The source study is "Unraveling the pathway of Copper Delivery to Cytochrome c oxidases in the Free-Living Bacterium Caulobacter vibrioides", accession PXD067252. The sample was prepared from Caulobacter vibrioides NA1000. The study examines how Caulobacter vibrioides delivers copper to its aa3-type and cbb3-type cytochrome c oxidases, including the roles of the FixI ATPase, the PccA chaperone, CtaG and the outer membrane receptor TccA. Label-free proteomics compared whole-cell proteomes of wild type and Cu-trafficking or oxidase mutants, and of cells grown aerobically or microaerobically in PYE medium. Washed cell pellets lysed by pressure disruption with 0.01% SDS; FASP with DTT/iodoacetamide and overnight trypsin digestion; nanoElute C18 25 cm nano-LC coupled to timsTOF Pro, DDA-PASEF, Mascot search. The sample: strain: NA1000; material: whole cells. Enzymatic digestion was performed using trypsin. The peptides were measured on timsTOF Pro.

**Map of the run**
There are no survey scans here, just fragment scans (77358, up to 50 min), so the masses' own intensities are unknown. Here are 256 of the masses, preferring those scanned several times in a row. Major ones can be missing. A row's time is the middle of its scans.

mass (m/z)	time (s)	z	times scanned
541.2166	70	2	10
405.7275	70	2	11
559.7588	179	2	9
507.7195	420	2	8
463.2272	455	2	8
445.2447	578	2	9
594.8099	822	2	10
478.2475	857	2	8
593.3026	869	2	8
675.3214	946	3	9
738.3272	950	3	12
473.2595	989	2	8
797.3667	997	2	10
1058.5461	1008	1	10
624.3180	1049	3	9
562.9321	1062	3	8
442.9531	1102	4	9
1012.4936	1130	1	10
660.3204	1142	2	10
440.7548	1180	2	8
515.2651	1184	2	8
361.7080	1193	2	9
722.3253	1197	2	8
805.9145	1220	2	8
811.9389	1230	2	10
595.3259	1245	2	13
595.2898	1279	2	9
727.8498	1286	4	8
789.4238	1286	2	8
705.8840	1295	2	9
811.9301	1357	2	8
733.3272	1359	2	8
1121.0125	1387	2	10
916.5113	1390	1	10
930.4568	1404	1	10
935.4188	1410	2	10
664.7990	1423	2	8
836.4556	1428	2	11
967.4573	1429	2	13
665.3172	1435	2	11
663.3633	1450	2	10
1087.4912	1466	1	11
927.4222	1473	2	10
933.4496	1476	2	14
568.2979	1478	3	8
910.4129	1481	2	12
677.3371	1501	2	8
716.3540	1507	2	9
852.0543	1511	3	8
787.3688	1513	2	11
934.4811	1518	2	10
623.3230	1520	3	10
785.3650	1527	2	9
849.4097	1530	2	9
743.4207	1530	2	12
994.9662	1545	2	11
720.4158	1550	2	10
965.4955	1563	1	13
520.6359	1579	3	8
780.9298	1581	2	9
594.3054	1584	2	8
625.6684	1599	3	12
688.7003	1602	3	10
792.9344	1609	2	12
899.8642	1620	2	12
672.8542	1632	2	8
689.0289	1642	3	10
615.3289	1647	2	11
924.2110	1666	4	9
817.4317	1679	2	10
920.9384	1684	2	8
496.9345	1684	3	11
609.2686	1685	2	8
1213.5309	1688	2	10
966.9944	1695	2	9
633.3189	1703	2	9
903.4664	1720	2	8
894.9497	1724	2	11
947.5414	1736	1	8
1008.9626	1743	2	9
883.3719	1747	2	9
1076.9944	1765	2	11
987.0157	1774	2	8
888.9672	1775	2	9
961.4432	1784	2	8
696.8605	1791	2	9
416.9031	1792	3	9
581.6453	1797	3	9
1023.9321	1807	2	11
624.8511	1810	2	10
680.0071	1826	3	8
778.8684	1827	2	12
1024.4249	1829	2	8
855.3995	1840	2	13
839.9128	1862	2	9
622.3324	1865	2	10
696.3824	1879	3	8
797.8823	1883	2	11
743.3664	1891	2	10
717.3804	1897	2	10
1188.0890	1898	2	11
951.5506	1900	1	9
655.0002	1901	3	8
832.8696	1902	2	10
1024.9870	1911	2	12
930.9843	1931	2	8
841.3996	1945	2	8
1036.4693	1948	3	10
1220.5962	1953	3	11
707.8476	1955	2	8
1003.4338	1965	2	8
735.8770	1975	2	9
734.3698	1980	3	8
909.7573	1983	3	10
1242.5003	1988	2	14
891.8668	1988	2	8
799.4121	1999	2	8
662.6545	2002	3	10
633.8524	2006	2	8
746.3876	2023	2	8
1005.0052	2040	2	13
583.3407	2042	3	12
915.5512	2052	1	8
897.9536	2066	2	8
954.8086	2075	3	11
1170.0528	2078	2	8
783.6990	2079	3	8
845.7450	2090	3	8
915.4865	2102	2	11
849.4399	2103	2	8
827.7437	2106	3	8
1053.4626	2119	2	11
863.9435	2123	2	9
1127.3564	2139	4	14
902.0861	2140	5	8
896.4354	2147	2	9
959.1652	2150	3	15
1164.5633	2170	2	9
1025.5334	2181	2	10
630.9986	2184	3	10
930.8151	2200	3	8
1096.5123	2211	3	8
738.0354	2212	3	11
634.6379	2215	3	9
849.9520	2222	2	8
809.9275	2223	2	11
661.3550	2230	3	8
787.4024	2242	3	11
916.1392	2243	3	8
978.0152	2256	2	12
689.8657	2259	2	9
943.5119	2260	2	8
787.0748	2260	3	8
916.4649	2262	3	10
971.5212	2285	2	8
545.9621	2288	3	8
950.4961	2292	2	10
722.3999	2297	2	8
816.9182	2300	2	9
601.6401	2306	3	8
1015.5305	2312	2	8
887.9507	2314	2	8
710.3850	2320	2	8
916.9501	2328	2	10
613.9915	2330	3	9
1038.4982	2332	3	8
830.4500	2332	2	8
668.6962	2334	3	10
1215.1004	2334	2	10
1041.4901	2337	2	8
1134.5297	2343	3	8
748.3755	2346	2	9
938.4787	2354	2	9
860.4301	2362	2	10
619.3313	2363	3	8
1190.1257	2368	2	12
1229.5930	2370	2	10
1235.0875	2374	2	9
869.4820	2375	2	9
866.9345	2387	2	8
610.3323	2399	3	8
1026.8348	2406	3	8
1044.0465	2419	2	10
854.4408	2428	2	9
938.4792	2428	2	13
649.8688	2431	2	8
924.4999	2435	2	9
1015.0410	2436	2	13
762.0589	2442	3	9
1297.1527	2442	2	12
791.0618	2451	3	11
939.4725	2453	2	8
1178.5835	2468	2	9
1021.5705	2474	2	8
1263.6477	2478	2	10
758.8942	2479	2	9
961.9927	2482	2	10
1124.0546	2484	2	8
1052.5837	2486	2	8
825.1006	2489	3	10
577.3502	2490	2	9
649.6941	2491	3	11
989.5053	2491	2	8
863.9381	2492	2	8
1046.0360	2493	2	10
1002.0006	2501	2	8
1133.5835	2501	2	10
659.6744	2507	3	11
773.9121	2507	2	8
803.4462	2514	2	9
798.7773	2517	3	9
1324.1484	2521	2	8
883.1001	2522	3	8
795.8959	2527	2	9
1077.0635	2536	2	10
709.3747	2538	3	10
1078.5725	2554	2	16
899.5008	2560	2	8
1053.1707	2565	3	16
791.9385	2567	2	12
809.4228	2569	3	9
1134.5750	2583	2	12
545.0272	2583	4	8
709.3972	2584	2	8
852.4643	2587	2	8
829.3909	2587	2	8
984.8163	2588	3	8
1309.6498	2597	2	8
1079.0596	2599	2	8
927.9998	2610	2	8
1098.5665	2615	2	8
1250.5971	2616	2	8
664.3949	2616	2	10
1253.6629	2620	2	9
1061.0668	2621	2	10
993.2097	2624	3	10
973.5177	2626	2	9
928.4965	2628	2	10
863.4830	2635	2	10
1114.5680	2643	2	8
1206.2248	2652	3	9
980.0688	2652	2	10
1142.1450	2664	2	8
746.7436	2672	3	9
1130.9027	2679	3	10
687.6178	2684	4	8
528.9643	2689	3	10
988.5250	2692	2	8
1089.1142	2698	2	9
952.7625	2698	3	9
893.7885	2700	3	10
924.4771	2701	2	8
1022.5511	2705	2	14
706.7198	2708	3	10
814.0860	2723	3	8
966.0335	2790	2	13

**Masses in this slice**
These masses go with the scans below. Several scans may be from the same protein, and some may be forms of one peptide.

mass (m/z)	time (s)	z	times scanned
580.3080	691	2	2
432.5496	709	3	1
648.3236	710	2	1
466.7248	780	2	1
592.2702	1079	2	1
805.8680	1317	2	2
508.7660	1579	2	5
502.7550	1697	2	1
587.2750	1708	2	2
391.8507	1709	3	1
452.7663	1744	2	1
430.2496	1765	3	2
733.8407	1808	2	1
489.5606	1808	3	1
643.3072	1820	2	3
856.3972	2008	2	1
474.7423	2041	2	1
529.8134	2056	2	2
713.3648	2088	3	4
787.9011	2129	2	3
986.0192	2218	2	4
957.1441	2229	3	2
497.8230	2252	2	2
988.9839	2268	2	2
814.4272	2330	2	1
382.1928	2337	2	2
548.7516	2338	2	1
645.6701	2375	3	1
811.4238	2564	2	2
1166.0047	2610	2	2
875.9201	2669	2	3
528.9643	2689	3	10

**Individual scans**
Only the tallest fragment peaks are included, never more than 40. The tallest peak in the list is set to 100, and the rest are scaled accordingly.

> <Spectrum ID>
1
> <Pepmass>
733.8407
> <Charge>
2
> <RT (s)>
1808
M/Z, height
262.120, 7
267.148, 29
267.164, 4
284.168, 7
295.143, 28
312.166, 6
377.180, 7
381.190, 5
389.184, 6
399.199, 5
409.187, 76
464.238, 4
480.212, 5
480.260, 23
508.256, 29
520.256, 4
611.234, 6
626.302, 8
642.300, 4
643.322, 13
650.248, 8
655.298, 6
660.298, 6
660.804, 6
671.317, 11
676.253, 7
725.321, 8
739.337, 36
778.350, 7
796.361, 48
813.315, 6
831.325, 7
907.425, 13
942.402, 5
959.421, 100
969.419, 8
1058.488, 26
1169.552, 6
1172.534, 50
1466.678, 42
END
Labelled peaks: y_2 +HK (284.168); y_3 +D (399.199); y_6 +PNE (739.337); y_7 +G (796.361); y_8 +Y (959.421); y_8++ (480.212); y_9 +V (1058.488); y_10 +N (1172.534); y_11++ +F (660.298); b_2 +FF (295.143); b_3 +N (409.187); b_4 +V (508.256); b_5 +Y (671.317); y_7-H2O (778.350); y_8-NH3 (942.402); a_2 (267.148); a_3 (381.190); a_4 (480.260); a_5 (643.322); parent-NH3++ (725.321); parent (1466.678); internal FN (262.120); internal NVY (377.180); y_11++ isotope (660.804)
Shortlist:
- FFNVYGPNEDHK [very strong, 99%]
From: ADP-L-glycero-D-manno-heptose-6-epimerase (hldD, A0A0H3C831)

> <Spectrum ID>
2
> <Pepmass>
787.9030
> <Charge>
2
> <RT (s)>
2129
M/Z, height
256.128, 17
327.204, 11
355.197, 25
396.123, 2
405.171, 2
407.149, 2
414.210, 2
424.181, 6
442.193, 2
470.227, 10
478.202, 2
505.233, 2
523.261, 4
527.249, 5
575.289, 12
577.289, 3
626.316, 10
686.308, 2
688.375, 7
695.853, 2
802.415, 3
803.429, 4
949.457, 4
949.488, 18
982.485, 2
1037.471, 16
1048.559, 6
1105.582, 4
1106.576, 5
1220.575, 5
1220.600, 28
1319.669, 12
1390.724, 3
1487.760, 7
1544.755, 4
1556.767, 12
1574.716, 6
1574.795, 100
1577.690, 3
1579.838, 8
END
Labelled peaks: y_6 (575.289); y_7 +L (688.375); y_8 +N (802.415); y_9 +F (949.488); y_10 +V (1048.559); y_11 +G (1105.582); y_12 +N[+0.9840] (1220.600); y_13 +V (1319.669); y_14 +A (1390.724); y_14++ (695.853); y_15 +P (1487.760); b_3 +SPA (256.128); b_4 +V (355.197); b_5 +N[+0.9840] (470.227); b_6 +G (527.249); b_7 +V (626.316); y_4-NH3 (414.210); b_10-H2O (982.485); a_4 (327.204); parent (1574.795)
Shortlist:
- SPAVN[+0.9840]GVFNLGSGQAR [very strong, 99%]
From: ADP-L-glycero-D-manno-heptose-6-epimerase (hldD, A0A0H3C831)

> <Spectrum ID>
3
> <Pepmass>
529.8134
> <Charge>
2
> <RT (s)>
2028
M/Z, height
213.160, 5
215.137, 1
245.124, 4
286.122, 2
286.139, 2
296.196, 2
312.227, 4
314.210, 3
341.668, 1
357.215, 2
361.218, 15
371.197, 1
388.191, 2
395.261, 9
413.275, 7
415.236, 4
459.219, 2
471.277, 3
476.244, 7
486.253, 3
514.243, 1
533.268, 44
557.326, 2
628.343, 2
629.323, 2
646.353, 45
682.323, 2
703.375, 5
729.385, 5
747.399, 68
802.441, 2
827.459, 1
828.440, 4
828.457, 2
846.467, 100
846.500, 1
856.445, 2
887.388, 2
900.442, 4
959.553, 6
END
Labelled peaks: y_3 +VSR (361.218); y_4 +D (476.244); y_5 +G (533.268); y_6 +L (646.353); y_7 +T (747.399); y_8 +V (846.467); y_9 +I (959.553); b_2 +VI (213.160); b_3 +V (312.227); b_4 +T (413.275); y_2-NH3 (245.124); y_4-NH3 (459.219); y_6-H2O (628.343); y_6-NH3 (629.323); y_7-H2O (729.385); y_8-H2O (828.457); y_9-H2O++ (471.277); b_4-H2O (395.261); internal TL (215.137); internal LGD (286.139); internal IVT-H2O (296.196); internal IVT (314.210)
Shortlist:
- VIVTLGDVSR [very strong, 99%]
From: Type-5 uracil-DNA glycosylase (CCNA_01618, A0A0H3C7W0)

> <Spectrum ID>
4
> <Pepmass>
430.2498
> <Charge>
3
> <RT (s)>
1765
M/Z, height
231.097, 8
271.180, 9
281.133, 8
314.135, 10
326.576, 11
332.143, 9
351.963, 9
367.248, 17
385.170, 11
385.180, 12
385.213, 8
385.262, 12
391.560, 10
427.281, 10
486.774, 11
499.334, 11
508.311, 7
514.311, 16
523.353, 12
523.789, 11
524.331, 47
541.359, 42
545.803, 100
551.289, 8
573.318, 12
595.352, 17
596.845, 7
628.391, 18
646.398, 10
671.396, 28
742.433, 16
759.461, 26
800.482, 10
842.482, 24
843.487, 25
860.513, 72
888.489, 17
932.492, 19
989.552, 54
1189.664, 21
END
Labelled peaks: y_4 (541.359); y_4++ (271.180); y_6 +AF (759.461); y_7 +T (860.513); y_8 +E (989.552); y_9++ +T (545.803); y_10 +V (1189.664); y_3-NH3 (427.281); y_4-NH3 (524.331); y_5-NH3 (671.396); y_6-NH3 (742.433); y_7-NH3 (843.487); y_8-NH3++ (486.774); internal TE (231.097); internal TET-H2O (314.135); internal TET (332.143); internal PLR (367.248); internal FPLR (514.311)
Shortlist:
- VVTETAFPLRR [very strong, 99%]
From: TetR-family transcriptional regulator (CCNA_02691, A0A0H3CAH4)

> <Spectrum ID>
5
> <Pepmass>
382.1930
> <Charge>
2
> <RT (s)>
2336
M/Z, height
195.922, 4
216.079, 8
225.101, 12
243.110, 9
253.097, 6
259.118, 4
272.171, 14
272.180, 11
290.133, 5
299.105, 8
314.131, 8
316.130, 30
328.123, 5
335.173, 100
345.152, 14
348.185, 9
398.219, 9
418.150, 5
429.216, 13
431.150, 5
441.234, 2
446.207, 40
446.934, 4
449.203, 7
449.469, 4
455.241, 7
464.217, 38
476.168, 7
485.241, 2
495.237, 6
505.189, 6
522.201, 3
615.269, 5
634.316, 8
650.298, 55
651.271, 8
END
Labelled peaks: no ion series assigned
Shortlist: no confident match

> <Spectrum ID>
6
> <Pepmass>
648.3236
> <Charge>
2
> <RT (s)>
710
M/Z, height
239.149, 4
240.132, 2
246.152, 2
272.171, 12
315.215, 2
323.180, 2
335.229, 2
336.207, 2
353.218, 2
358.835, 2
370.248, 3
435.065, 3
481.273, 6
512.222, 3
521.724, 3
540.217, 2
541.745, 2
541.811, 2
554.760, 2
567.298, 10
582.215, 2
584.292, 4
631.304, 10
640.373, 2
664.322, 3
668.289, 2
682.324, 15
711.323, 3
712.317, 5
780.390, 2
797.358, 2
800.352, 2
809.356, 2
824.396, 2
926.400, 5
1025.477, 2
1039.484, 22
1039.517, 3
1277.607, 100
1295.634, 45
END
Labelled peaks: y_2 +PR (272.171); y_5 +SAH (567.298); y_6 +D (682.324); y_7 +D (797.358); y_8 +E (926.400); y_9 +L (1039.484); y_10++ +K (584.292); b_3 +QKL (370.248); y_6-H2O (664.322); b_2-H2O (239.149); b_2-NH3 (240.132); b_3-NH3 (353.218); b_4-H2O (481.273); b_6-H2O (711.323); b_6-NH3 (712.317); parent (1295.634)
Shortlist:
- QKLEDDSAHPR [very strong, 99%]
From: Two-component response regulator kdpE (kdpE, A0A0H3C8M3)

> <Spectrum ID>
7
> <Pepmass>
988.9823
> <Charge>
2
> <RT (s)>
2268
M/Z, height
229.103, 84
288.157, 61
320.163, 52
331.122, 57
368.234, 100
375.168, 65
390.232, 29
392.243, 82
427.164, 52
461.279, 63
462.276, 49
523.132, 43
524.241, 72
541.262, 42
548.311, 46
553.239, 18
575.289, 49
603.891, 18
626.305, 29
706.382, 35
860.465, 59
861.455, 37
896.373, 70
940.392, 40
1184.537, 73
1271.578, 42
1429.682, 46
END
Labelled peaks: y_13 (1271.578); y_15 +SA (1429.682); b_3 +LIY (390.232); b_4 +A (461.279); b_5 +S (548.311); b_7 +SA (706.382); y_11-H2O++ (541.262); b_9-H2O (860.465)
Shortlist:
- LIYASSAATYGDGALGFDGK [weak, 60%]
- other [weak, 40%]
From: ADP-L-glycero-D-manno-heptose-6-epimerase (hldD, A0A0H3C831), if the peptide is right

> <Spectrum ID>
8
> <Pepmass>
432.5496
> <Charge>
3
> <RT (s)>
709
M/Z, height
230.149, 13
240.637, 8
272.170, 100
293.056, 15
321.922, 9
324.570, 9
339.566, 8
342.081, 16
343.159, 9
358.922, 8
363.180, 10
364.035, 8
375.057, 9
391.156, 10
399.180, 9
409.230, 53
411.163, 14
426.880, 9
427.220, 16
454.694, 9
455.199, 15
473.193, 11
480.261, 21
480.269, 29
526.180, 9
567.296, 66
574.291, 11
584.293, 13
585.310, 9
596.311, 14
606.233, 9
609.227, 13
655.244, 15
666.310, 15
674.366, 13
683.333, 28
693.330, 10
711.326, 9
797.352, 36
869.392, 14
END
The same neutral mass as scan 6, at another charge and at about the same time. Recurring here: scan 6's y_2, y_5, y_7 and y_10++.
Labelled peaks: y_2 +PR (272.170); y_3 +H (409.230); y_4 +A (480.269); y_4++ (240.637); y_5 +S (567.296); y_7 +DD (797.352); y_7++ (399.180); y_10++ +KLE (584.293); y_8-H2O++ (454.694); b_5-H2O (596.311); b_6-H2O (711.326); b_8-H2O (869.392); parent-NH3+++ (426.880); internal DSAH (411.163)
Shortlist:
- QKLEDDSAHPR [very strong, 99%]
From: Two-component response regulator kdpE (kdpE, A0A0H3C8M3)

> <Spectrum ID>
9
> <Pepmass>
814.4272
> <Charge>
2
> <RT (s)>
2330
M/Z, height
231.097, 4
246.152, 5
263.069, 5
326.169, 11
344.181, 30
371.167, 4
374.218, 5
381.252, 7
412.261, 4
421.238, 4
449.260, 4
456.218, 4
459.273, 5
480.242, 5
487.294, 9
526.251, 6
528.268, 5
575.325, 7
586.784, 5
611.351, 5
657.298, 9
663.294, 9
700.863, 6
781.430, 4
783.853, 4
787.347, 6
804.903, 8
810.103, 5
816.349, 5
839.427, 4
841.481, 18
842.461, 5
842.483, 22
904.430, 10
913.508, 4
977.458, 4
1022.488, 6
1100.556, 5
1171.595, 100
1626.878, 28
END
Labelled peaks: y_2 +AR (246.152); y_3 +Q (374.218); y_5 +C[+57.0215]E (663.294); y_7 +IQ (904.430); y_10 +PGI (1171.595); b_2 +ET (231.097); b_3 +L (344.181); b_6 +IPG (611.351); b_3-H2O (326.169); internal LIPG (381.252)
Shortlist:
- ETLIPGIIQC[+57.0215]EQAR [very strong, 99%]
From: Bacterioferritin (CCNA_03371, A0A0H3CC54)

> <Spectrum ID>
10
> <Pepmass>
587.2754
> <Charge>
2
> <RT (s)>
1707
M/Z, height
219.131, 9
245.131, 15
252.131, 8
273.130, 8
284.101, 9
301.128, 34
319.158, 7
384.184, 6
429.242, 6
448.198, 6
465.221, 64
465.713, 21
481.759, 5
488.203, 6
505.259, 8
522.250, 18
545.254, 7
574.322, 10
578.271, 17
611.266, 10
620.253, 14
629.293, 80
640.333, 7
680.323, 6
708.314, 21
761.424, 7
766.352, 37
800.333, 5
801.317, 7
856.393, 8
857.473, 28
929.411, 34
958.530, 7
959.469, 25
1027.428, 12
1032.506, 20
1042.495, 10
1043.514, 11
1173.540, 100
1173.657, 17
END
Labelled peaks: y_3 +GDK (319.158); y_5 +YF (629.293); y_6 +H (766.352); y_7 +Y (929.411); y_8 +L (1042.495); b_2 +ML (245.131); b_4 +YH (545.254); b_4++ (273.130); b_5 +Y (708.314); b_8 +FGD (1027.428); a_5 (680.323); parent-H2O++ (578.271); parent (1173.540); internal HYF (448.198)
Shortlist:
- MLYHYFGDK [very strong, 99%]
From: TetR-family transcriptional regulator (CCNA_02691, A0A0H3CAH4)

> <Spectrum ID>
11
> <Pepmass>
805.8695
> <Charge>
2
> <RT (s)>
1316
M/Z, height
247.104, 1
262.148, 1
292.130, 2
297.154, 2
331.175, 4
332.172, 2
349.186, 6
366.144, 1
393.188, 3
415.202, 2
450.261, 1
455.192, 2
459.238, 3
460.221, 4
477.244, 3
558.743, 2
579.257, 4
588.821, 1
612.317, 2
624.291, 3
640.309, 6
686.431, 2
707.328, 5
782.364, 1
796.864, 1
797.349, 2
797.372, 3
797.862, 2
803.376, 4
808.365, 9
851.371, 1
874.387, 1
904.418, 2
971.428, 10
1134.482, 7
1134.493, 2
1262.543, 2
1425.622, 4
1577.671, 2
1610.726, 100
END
Labelled peaks: y_2 +SR (262.148); y_3 +M (393.188); y_5 +AD (579.257); y_7 +TQ (808.365); y_8 +Y (971.428); y_9 +Y (1134.493); y_10 +Q (1262.543); y_11 +Y (1425.622); b_3 +GKY (349.186); b_4 +Q (477.244); b_5 +Y (640.309); b_6 +Y (803.376); b_7 +T (904.418); y_9-H2O++ (558.743); b_3-H2O (331.175); b_4-H2O (459.238); b_4-NH3 (460.221); a_5 (612.317); parent-H2O++ (796.864); parent-NH3++ (797.349); parent (1610.726); internal YQY (455.192)
Shortlist:
- GKYQYYTQADMSR [very strong, 99%]
From: ADP-L-glycero-D-manno-heptose-6-epimerase (hldD, A0A0H3C831)

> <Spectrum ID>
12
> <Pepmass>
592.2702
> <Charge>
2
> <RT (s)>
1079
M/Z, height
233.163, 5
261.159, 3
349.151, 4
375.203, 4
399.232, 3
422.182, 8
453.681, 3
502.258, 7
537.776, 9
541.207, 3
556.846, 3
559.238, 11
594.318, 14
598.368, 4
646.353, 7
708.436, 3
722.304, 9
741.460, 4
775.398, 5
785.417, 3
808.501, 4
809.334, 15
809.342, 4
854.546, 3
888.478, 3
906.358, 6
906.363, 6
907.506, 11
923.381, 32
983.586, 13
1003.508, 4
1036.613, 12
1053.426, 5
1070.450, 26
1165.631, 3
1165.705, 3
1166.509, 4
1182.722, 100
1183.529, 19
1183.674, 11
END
Labelled peaks: y_3 +C[+57.0215]SR (422.182); y_4 +H (559.238); y_5 +Y (722.304); y_6 +S (809.334); y_7 +N (923.381); y_8 +F (1070.450); b_2 +IF (261.159); b_3 +N (375.203); y_7-NH3 (906.358); y_7-NH3++ (453.681); y_8-NH3 (1053.426); a_2 (233.163); parent (1183.529); internal FNS (349.151)
Shortlist:
- IFNSYHC[+57.0215]SR [very strong, 99%]
From: Type-5 uracil-DNA glycosylase (CCNA_01618, A0A0H3C7W0)
Probable second peptide in the scan: AKELRPIVEK [z=2] - b_5 (598.368); y_6 (741.460); b_7 (808.501); y_7 (854.546); y_8 (983.586); b_9 (1036.613)

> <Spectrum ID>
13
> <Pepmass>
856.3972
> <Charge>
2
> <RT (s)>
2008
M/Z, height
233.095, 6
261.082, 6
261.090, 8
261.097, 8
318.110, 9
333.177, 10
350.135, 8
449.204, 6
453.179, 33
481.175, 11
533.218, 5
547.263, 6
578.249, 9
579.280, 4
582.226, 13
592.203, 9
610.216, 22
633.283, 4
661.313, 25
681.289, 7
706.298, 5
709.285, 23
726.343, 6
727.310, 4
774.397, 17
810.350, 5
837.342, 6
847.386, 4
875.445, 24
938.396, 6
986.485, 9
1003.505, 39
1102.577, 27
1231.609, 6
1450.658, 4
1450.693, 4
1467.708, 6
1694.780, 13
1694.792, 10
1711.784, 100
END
Labelled peaks: no ion series assigned
Shortlist: none found

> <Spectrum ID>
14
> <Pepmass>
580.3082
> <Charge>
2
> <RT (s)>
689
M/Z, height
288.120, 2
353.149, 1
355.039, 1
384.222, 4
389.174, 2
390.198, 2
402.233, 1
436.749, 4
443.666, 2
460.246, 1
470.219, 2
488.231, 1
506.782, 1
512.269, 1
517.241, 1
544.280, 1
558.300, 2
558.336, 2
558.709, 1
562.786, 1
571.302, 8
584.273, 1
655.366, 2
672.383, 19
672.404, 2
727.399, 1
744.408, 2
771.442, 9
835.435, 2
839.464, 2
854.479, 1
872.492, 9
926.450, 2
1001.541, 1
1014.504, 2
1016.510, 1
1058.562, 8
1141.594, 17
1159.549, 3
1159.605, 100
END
Labelled peaks: y_4 (402.233); y_5 +R (558.336); y_6 +N (672.383); y_7 +V (771.442); y_8 +T (872.492); y_8++ (436.749); y_9 +E (1001.541); y_10 +G (1058.562); b_3 +TGE (288.120); b_5 +TV (488.231); y_4-H2O (384.222); y_8-H2O (854.479); b_5-H2O (470.219); b_6-H2O (584.273); parent-H2O++ (571.302); parent (1159.605)
Shortlist:
- TGETVNRPASK [very strong, 99%]
From: DNA-binding protein HU (hup, B8GX11)

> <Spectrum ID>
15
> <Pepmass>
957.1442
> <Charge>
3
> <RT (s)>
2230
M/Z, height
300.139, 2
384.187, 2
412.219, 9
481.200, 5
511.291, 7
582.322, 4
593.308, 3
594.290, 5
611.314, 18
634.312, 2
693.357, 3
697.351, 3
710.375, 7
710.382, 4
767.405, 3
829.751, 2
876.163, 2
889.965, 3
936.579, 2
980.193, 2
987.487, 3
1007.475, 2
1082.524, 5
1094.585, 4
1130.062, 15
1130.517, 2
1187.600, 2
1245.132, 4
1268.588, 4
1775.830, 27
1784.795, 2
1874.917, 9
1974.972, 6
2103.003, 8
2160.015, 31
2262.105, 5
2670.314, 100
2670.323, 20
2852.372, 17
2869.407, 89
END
Labelled peaks: y_15 (1775.830); y_17++ +VV (987.487); y_18 +E (2103.003); y_19 +G (2160.015); y_20++ +V (1130.062); y_24 (2670.314); b_4 (384.187); b_6 +NI (611.314); b_7 +V (710.382); b_8 +G (767.405); b_11 +EVV (1094.585); b_5-NH3 (481.200); b_6-H2O (593.308); b_6-NH3 (594.290); b_7-NH3 (693.357); parent (2869.407); internal PSNI (412.219)
Shortlist:
- AQPSNIVGEVVPNPAEPPRDC[+57.0215]PLC[+57.0215]PR [strong, 90%]
From: Type-5 uracil-DNA glycosylase (CCNA_01618, A0A0H3C7W0)

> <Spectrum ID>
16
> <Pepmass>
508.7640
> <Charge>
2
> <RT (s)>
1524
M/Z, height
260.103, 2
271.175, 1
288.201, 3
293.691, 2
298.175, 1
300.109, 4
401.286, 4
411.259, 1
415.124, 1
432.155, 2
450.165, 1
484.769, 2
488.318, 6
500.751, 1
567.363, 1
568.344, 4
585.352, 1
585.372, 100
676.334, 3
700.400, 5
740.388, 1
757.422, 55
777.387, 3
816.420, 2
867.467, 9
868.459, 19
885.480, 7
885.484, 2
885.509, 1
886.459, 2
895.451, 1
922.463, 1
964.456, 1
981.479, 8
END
Labelled peaks: y_2 +IR (288.201); y_3 +I (401.286); y_4 +S (488.318); y_5 +P (585.372); y_6 +D (700.400); y_7 +G (757.422); y_8 +Q (885.480); b_2 +MQ (260.103); b_4 +GD (432.155); y_2-NH3 (271.175); y_5-H2O (567.363); y_5-NH3 (568.344); y_7-NH3 (740.388); y_8-H2O (867.467); y_8-NH3 (868.459); internal PSI (298.175); internal PSII (411.259)
Shortlist:
- MQGDPSIIR [very strong, 99%]
From: Bacterioferritin (CCNA_03371, A0A0H3CC54)

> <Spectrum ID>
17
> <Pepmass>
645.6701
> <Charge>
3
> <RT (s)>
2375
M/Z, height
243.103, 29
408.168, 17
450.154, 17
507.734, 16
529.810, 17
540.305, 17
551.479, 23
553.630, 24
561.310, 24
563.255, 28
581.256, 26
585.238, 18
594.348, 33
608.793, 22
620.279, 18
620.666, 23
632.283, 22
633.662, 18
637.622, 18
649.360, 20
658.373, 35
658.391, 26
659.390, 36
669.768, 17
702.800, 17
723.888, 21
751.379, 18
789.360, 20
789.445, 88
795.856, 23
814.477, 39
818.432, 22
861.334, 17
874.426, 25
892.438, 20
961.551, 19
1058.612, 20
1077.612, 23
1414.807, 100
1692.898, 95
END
Labelled peaks: y_6 (658.391); y_8 +GV (814.477); y_9 +F (961.551); y_10 +P (1058.612); y_10++ (529.810); y_12++ +EK (658.373); y_13 +V (1414.807); y_14++ +Y (789.445); y_15 +D (1692.898); b_6 (620.279); y_12-H2O++ (649.360); b_11-NH3++ (581.256)
Shortlist:
- GANDYVEKPFGVGELLAR [strong, 90%]
From: Two-component response regulator kdpE (kdpE, A0A0H3C8M3)

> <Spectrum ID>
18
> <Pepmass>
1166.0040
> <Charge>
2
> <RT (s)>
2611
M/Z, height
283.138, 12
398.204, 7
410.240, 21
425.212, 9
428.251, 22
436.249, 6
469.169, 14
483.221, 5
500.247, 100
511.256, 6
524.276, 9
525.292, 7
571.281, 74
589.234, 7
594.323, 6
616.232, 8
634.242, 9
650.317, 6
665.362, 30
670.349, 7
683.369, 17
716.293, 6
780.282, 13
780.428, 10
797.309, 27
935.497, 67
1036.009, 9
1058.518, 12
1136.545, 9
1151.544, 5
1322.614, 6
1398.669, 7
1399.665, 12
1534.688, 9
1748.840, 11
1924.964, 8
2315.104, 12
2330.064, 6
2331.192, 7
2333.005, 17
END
Labelled peaks: y_6 (650.317); y_11 (1136.545); y_12 +W (1322.614); y_14 +PD (1534.688); b_5 (634.242); b_6 +Y (797.309); b_4-H2O (469.169); b_5-H2O (616.232); b_6-NH3 (780.282)
Shortlist:
- ENQDFYPDWFNGPAPSFGDK [strong, 90%]
From: Type-5 uracil-DNA glycosylase (CCNA_01618, A0A0H3C7W0)

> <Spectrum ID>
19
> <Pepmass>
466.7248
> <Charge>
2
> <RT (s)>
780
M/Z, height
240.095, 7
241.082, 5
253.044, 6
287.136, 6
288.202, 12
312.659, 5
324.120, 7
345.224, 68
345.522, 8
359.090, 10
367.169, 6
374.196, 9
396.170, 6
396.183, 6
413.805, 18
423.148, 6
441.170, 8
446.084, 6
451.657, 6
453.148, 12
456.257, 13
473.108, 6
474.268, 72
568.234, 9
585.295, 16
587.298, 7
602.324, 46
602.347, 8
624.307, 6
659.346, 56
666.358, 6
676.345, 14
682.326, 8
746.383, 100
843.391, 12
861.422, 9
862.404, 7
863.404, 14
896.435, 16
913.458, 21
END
Labelled peaks: y_2 +LR (288.202); y_3 +G (345.224); y_4 +E (474.268); y_5 +Q (602.324); y_6 +G (659.346); y_7 +S (746.383); y_4-H2O (456.257); y_5-NH3 (585.295); y_8-H2O (843.391); b_5-H2O (441.170)
Shortlist:
- ADSGQEGLR [very strong, 99%]
From: Two-component response regulator kdpE (kdpE, A0A0H3C8M3)

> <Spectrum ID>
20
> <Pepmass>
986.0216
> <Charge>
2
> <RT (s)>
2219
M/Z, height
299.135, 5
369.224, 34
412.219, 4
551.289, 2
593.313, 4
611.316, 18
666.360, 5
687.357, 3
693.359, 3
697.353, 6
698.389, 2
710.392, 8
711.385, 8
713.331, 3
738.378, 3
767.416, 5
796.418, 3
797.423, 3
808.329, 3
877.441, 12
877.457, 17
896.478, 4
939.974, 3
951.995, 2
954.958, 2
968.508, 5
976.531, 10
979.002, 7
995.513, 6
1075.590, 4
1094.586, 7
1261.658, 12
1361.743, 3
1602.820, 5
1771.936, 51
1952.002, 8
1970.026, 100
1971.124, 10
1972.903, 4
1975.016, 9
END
Compared with scan 15, this peptide measures about 898.38 Da lighter. Recurring here: that scan's b_6, b_7, b_8 and b_11. Shifted by that mass: scan 15's y_15 to 877.457 (y_8 here), y_19 to 1261.658 (y_12 here), y_24 to 1771.936 (y_17 here).
Labelled peaks: y_3 +PPR (369.224); y_6 +PAE (666.360); y_8 +PN (877.457); y_9 +V (976.531); y_10 +V (1075.590); y_12 +GE (1261.658); y_17 (1771.936); b_6 (611.316); b_7 +V (710.392); b_8 +G (767.416); b_10 +EV (995.513); b_11 +V (1094.586); b_16 (1602.820); y_5-H2O (551.289); b_6-H2O (593.313); b_7-NH3 (693.359); internal PSN (299.135); internal PSNI (412.219)
Shortlist:
- AQPSNIVGEVVPNPAEPPR [very strong, 99%]
From: Type-5 uracil-DNA glycosylase (CCNA_01618, A0A0H3C7W0)

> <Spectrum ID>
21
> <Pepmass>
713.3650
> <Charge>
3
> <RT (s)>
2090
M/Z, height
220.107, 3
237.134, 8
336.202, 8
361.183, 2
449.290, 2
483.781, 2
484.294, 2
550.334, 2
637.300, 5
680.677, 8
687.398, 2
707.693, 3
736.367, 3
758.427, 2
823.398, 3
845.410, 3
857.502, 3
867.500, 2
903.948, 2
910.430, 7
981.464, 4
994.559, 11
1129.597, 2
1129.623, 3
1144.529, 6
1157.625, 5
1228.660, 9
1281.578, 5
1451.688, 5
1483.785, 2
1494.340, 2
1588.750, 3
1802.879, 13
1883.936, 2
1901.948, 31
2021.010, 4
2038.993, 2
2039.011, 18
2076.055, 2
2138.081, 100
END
Labelled peaks: y_3 +GER (361.183); y_5 +FE (637.300); y_6 +V (736.367); y_7 +S (823.398); y_8 +S (910.430); y_9 +A (981.464); y_10 +Y (1144.529); y_11 +H (1281.578); y_13 +GL (1451.688); y_14 +H (1588.750); y_15++ +T (845.410); y_16 +L (1802.879); y_17 +V (1901.948); y_18 +H (2039.011); b_2 +VH (237.134); b_3 +V (336.202); b_4 +L (449.290); b_5 +T (550.334); b_6 +H (687.398); b_8 +GL (857.502); b_9 +H (994.559); b_10 +Y (1157.625); b_11 +A (1228.660); y_17-H2O (1883.936); y_18-H2O (2021.010); b_14-H2O (1483.785); a_10 (1129.623); parent-NH3+++ (707.693); parent (2138.081)
Shortlist:
- VHVLTHGLHYASSVFEGER [very strong, 99%]
From: Branched-chain-amino-acid aminotransferase (ilvE, A0A0H3CB77)

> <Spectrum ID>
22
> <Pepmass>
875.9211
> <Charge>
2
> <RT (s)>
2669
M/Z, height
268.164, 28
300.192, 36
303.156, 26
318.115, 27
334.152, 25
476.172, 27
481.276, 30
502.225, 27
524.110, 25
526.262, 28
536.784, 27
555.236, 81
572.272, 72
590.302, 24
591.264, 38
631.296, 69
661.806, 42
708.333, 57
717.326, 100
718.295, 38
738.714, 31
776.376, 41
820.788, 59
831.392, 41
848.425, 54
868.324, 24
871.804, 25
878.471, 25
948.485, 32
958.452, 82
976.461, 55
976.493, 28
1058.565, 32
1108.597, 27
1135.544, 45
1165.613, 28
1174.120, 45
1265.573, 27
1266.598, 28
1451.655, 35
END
Labelled peaks: y_3 +LPA (300.192); b_6 (572.272); b_8 +YL (848.425); b_9 +Q (976.461); b_12 +SAM (1265.573); b_14 +GE (1451.655); b_6-NH3 (555.236); b_7-H2O (717.326); b_7-NH3 (718.295); b_8-NH3 (831.392); b_9-H2O (958.452); a_9 (948.485); internal MGE (318.115)
Shortlist:
- SLGEANYLQSAMGELPA [strong, 90%]
From: Bacterioferritin (CCNA_03371, A0A0H3CC54)

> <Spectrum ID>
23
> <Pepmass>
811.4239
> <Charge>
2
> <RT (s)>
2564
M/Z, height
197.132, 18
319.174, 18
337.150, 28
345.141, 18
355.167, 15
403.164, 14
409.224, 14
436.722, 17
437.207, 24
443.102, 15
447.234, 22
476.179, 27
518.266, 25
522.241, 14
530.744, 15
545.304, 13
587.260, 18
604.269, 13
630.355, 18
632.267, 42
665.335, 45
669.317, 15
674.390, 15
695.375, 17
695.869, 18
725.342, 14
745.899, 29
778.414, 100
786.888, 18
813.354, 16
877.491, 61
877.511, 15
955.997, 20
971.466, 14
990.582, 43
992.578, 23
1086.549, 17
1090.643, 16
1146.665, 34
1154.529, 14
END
Labelled peaks: y_3 +GSR (319.174); y_4 +Q (447.234); y_5 +A (518.266); y_6 +F (665.335); y_7 +L (778.414); y_8 +V (877.491); y_9 +L (990.582); y_11 +GV (1146.665); y_13++ +QD (695.375); y_14++ +T (745.899); b_4 (476.179); b_6 +GV (632.267); b_10-H2O (1086.549); internal TQD (345.141)
Shortlist:
- MTQDGVLVLFAQGSR [very strong, 99%]
From: Peptidyl-tRNA hydrolase family protein ArfB (arfB, A0A0H3C7J9)

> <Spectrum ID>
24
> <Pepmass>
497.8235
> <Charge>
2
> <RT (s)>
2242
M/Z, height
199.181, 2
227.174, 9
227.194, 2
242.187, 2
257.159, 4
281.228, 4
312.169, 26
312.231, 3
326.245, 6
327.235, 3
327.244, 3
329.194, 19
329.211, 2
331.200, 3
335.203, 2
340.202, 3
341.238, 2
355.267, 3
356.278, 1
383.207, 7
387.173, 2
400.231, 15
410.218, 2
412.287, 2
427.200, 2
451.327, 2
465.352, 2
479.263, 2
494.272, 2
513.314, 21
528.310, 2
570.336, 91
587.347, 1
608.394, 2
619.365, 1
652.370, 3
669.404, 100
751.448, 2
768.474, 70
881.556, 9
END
Labelled peaks: y_3 +PGR (329.194); y_4 +A (400.231); y_5 +L (513.314); y_5++ (257.159); y_6 +G (570.336); y_7 +V (669.404); y_7++ (335.203); y_8 +V (768.474); y_9 +L (881.556); b_2 +LL (227.174); b_3 +V (326.245); y_3-NH3 (312.169); y_4-NH3 (383.207); y_7-NH3 (652.370); y_8-NH3 (751.448); a_2 (199.181); internal LVV (312.231)
Shortlist:
- LLVVGLAPGR [very strong, 99%]
From: Type-5 uracil-DNA glycosylase (CCNA_01618, A0A0H3C7W0)

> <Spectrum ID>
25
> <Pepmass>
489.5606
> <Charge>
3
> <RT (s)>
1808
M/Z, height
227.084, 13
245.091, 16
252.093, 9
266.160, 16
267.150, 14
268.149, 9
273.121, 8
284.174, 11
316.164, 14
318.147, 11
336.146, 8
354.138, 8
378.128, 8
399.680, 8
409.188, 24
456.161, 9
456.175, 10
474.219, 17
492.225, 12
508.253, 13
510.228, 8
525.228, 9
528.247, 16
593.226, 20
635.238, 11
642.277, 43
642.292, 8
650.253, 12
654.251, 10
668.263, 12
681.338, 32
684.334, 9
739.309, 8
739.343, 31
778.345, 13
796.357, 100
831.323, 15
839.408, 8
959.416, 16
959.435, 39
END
The same neutral mass as scan 1, in a different charge state and at about the same time. Recurring here: that scan's b_3, b_4, y_2, y_6, y_7 and y_8.
Labelled peaks: y_2 +HK (284.174); y_4 +ED (528.247); y_5 +N (642.277); y_6 +P (739.343); y_7 +G (796.357); y_8 +Y (959.416); b_3 +FFN (409.188); b_4 +V (508.253); y_2-H2O (266.160); y_4-H2O (510.228); y_7-H2O (778.345); a_2 (267.150); internal YGP (318.147); internal PNED (456.175)
Shortlist:
- FFNVYGPNEDHK [very strong, 99%]
From: ADP-L-glycero-D-manno-heptose-6-epimerase (hldD, A0A0H3C831)

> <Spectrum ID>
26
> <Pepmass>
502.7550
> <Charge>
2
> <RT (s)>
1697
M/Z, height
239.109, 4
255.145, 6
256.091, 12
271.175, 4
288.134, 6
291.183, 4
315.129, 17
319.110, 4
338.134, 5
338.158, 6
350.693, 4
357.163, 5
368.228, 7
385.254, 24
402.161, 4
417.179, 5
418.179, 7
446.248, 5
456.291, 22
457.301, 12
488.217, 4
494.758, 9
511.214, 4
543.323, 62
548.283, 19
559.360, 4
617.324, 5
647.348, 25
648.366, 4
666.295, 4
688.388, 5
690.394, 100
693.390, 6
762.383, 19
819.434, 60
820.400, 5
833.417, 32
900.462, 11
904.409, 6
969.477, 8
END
Labelled peaks: y_3-NH3 (418.179)
Shortlist:
- [+42.0106]-GGSGLREMR [weak, 45%]
- other [weak, 55%]
From: Uncharacterized protein (CA606_01895, A0A290MGJ6), if the peptide is right
Probable second peptide in the scan: NAEFSAPLR [z=2] - b_3 (315.129); y_3 (385.254); y_4 (456.291); y_5 (543.323); y_6 (690.394); y_7 (819.434)

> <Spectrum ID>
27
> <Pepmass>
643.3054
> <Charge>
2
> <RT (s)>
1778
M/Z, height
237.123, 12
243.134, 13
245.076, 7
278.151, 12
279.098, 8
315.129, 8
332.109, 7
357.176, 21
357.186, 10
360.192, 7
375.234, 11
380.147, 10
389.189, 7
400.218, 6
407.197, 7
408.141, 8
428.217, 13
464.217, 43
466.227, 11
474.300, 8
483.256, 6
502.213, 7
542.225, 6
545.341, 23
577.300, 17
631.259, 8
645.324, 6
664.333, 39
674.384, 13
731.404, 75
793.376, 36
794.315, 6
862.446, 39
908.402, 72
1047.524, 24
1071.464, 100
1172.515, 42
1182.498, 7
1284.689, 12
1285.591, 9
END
Labelled peaks: y_2 +MK (278.151); y_3 +E (407.197); y_4 +G (464.217); y_5 +I (577.300); y_6 +S (664.333); y_7 +E (793.376); y_8 +D (908.402); y_9 +Y (1071.464); y_10 +T (1172.515); y_3-H2O (389.189); b_3-H2O (360.192); parent (1285.591); internal DE (245.076); internal YD (279.098); internal DES (332.109); internal TYD (380.147); internal YDE (408.141)
Shortlist:
- ITYDESIGEMK [very strong, 99%]
From: Bacterioferritin (CCNA_03371, A0A0H3CC54)

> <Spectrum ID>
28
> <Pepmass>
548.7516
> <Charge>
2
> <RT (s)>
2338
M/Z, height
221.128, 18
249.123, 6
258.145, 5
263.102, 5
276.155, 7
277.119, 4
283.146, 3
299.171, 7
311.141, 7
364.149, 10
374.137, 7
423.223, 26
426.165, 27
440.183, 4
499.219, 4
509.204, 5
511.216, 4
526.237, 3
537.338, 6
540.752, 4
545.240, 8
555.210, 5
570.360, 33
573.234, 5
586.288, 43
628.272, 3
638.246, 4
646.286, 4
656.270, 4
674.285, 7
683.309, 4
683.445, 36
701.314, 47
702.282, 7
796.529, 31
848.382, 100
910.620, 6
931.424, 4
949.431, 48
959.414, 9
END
Labelled peaks: y_2 +EK (276.155); y_3 +F (423.223); y_4 +Y (586.288); y_5 +D (701.314); y_6 +F (848.382); y_7 +T (949.431); b_2 +FT (249.123); b_4 +FD (511.216); b_5 +Y (674.285); y_2-H2O (258.145); y_5-H2O (683.309); y_7-H2O (931.424); b_5-H2O (656.270); a_2 (221.128); a_5 (646.286); internal FD (263.102); internal FE (277.119); internal YF-CO (283.146); internal YF (311.141); internal TFD (364.149); internal FDY (426.165); internal YFE (440.183); internal DYFE (555.210); internal FDYF (573.234)
Shortlist:
- FTFDYFEK [very strong, 99%]
From: TetR-family transcriptional regulator (CCNA_02691, A0A0H3CAH4)
Probable second peptide in the scan: ANILIGPVGLK [z=2] - b_3 (299.171); y_6 (570.360); y_7 (683.445); y_8 (796.529)

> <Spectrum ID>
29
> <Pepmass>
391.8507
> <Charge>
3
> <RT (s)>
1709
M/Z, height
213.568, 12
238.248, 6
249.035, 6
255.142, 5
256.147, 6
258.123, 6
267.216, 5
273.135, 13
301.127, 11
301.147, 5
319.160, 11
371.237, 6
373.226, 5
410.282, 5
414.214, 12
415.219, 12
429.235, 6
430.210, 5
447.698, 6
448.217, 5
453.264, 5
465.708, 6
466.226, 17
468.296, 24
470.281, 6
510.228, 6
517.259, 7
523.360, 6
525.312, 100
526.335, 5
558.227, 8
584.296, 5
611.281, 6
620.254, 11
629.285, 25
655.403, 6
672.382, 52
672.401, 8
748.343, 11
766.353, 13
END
The same neutral mass as scan 10, in a different charge state and at about the same time. Recurring here: that scan's b_4++, y_3, y_5 and y_6.
Labelled peaks: y_3 +GDK (319.160); y_4 +F (466.226); y_5 +Y (629.285); y_6 +H (766.353); b_4++ (273.135); y_3-H2O (301.147); y_4-H2O (448.217); y_5-H2O (611.281); y_6-H2O (748.343); b_7-H2O++ (447.698); internal LYH (414.214)
Shortlist:
- MLYHYFGDK [very strong, 99%]
From: TetR-family transcriptional regulator (CCNA_02691, A0A0H3CAH4)

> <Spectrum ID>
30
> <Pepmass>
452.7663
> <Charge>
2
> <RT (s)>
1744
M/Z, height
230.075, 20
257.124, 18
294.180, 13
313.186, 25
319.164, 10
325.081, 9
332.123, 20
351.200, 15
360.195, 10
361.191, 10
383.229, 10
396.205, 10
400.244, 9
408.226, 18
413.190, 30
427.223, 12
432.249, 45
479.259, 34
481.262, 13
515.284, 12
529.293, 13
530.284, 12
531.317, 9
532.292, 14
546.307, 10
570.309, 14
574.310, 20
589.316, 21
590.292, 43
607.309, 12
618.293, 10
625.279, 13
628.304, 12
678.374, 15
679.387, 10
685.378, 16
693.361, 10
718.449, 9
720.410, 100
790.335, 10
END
Labelled peaks: y_2 +FK (294.180); y_3 +G (351.200); y_4 +G (408.226); y_5 +A (479.259); y_6 +Q (607.309); y_7 +I (720.410); y_6-NH3 (590.292); internal QAG (257.124); internal IQA (313.186)
Shortlist:
- AIIQAGGFK [very strong, 99%]
From: Polysaccharide secretin protein hfsD (hfsD, A0A0H3C9A5)

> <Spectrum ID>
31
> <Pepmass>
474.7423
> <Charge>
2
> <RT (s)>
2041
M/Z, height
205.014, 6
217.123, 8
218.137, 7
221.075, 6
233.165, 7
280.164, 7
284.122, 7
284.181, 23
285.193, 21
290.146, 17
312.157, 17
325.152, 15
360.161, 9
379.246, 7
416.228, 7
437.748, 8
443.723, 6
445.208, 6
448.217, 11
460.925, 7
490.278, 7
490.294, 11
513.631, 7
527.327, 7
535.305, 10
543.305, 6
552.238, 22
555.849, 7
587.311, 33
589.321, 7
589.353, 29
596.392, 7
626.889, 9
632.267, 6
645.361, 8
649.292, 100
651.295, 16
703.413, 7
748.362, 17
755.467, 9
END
Labelled peaks: y_2 +DR (290.146); y_4 +FD (552.238); y_5 +P (649.292); y_5++ (325.152); y_6 +V (748.362); y_5-NH3 (632.267)
Shortlist:
- SLVPFDDR [very strong, 98%]
From: Branched-chain-amino-acid aminotransferase (ilvE, A0A0H3CB77)

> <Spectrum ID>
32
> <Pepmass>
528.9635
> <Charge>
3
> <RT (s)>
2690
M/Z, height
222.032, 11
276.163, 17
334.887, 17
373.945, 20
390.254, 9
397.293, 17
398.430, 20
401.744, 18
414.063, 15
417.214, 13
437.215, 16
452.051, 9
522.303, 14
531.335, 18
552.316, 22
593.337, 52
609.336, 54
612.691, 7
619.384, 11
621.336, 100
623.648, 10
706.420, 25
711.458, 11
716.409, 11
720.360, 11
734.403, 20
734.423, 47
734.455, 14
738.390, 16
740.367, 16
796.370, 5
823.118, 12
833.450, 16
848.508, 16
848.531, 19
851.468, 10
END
Labelled peaks: y_2 +TR (276.163); y_4 +YL (552.316); y_5 +G (609.336); y_6 +E (738.390); y_7 +L (851.468); b_4 (437.215); b_6 +LA (621.336); b_7 +L (734.423); y_6-H2O (720.360); y_7-H2O (833.450); b_7-H2O (716.409); a_6 (593.337)
Shortlist:
- LDHALALLEGYLTR [very strong, 99%]
From: TetR-family transcriptional regulator (CCNA_02691, A0A0H3CAH4)

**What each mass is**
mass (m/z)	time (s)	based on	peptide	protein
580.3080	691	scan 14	TGETVNRPASK	hup
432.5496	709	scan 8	QKLEDDSAHPR	kdpE
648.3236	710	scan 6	QKLEDDSAHPR	kdpE
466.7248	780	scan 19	ADSGQEGLR	kdpE
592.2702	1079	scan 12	IFNSYHC[+57.0215]SR	Type-5 uracil-DNA glycosylase (A0A0H3C7W0)
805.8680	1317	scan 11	GKYQYYTQADMSR	hldD
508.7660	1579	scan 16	MQGDPSIIR	Bacterioferritin (A0A0H3CC54)
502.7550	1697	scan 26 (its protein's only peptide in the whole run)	[+42.0106]-GGSGLREMR (only a guess)	Uncharacterized protein (A0A290MGJ6), if the peptide is right (rests on one peptide)
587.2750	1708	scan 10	MLYHYFGDK	TetR-family transcriptional regulator (A0A0H3CAH4)
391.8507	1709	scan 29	MLYHYFGDK	TetR-family transcriptional regulator (A0A0H3CAH4)
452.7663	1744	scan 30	AIIQAGGFK	hfsD
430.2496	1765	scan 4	VVTETAFPLRR	TetR-family transcriptional regulator (A0A0H3CAH4)
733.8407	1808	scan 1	FFNVYGPNEDHK	hldD
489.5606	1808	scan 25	FFNVYGPNEDHK	hldD
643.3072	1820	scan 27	ITYDESIGEMK	Bacterioferritin (A0A0H3CC54)
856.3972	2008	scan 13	unlabelled	-
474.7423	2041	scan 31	SLVPFDDR	ilvE
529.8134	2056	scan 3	VIVTLGDVSR	Type-5 uracil-DNA glycosylase (A0A0H3C7W0)
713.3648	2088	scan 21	VHVLTHGLHYASSVFEGER	ilvE
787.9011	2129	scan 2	SPAVN[+0.9840]GVFNLGSGQAR	hldD
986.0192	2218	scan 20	AQPSNIVGEVVPNPAEPPR	Type-5 uracil-DNA glycosylase (A0A0H3C7W0)
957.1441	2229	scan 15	AQPSNIVGEVVPNPAEPPRDC[+57.0215]PLC[+57.0215]PR	Type-5 uracil-DNA glycosylase (A0A0H3C7W0)
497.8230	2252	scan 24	LLVVGLAPGR	Type-5 uracil-DNA glycosylase (A0A0H3C7W0)
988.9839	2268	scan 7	LIYASSAATYGDGALGFDGK (uncertain)	hldD, if the peptide is right
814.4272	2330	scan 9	ETLIPGIIQC[+57.0215]EQAR	Bacterioferritin (A0A0H3CC54)
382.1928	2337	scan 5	unlabelled	-
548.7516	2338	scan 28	FTFDYFEK	TetR-family transcriptional regulator (A0A0H3CAH4)
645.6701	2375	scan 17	GANDYVEKPFGVGELLAR	kdpE
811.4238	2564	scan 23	MTQDGVLVLFAQGSR	arfB
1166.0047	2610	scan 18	ENQDFYPDWFNGPAPSFGDK	Type-5 uracil-DNA glycosylase (A0A0H3C7W0)
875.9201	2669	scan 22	SLGEANYLQSAMGELPA	Bacterioferritin (A0A0H3CC54)
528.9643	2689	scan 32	LDHALALLEGYLTR	TetR-family transcriptional regulator (A0A0H3CAH4)

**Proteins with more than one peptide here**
- Scans 1, 2, 11 and 25: 3 peptides of ADP-L-glycero-D-manno-heptose-6-epimerase (hldD, A0A0H3C831). These scans cover residues 178-189, 244-259 and 289-301 of its 333 residues. Scan 7 may belong here too.
- Scans 3, 12, 15, 18, 20 and 24: 6 peptides of Type-5 uracil-DNA glycosylase (CCNA_01618, A0A0H3C7W0). These scans cover residues 2-27, 34-53, 57-66, 151-160 and 189-197 of its 225 residues.
- Scans 4, 10, 28, 29 and 32: 4 peptides of TetR-family transcriptional regulator (CCNA_02691, A0A0H3CAH4). These scans cover residues 64-72, 111-118, 142-152 and 212-225 of its 230 residues.
- Scans 6, 8, 17 and 19: 3 peptides of Two-component response regulator kdpE (kdpE, A0A0H3C8M3). These scans cover residues 35-43, 98-115 and 205-215 of its 232 residues.
- Scans 9, 16, 22 and 27: 4 peptides of Bacterioferritin (CCNA_03371, A0A0H3CC54). These scans cover residues 1-9, 43-53, 99-112 and 143-159 of its 159 residues.
- Scans 21 and 31: 2 peptides of Branched-chain-amino-acid aminotransferase (ilvE, A0A0H3CB77). These scans cover residues 2-9 and 27-45 of its 296 residues.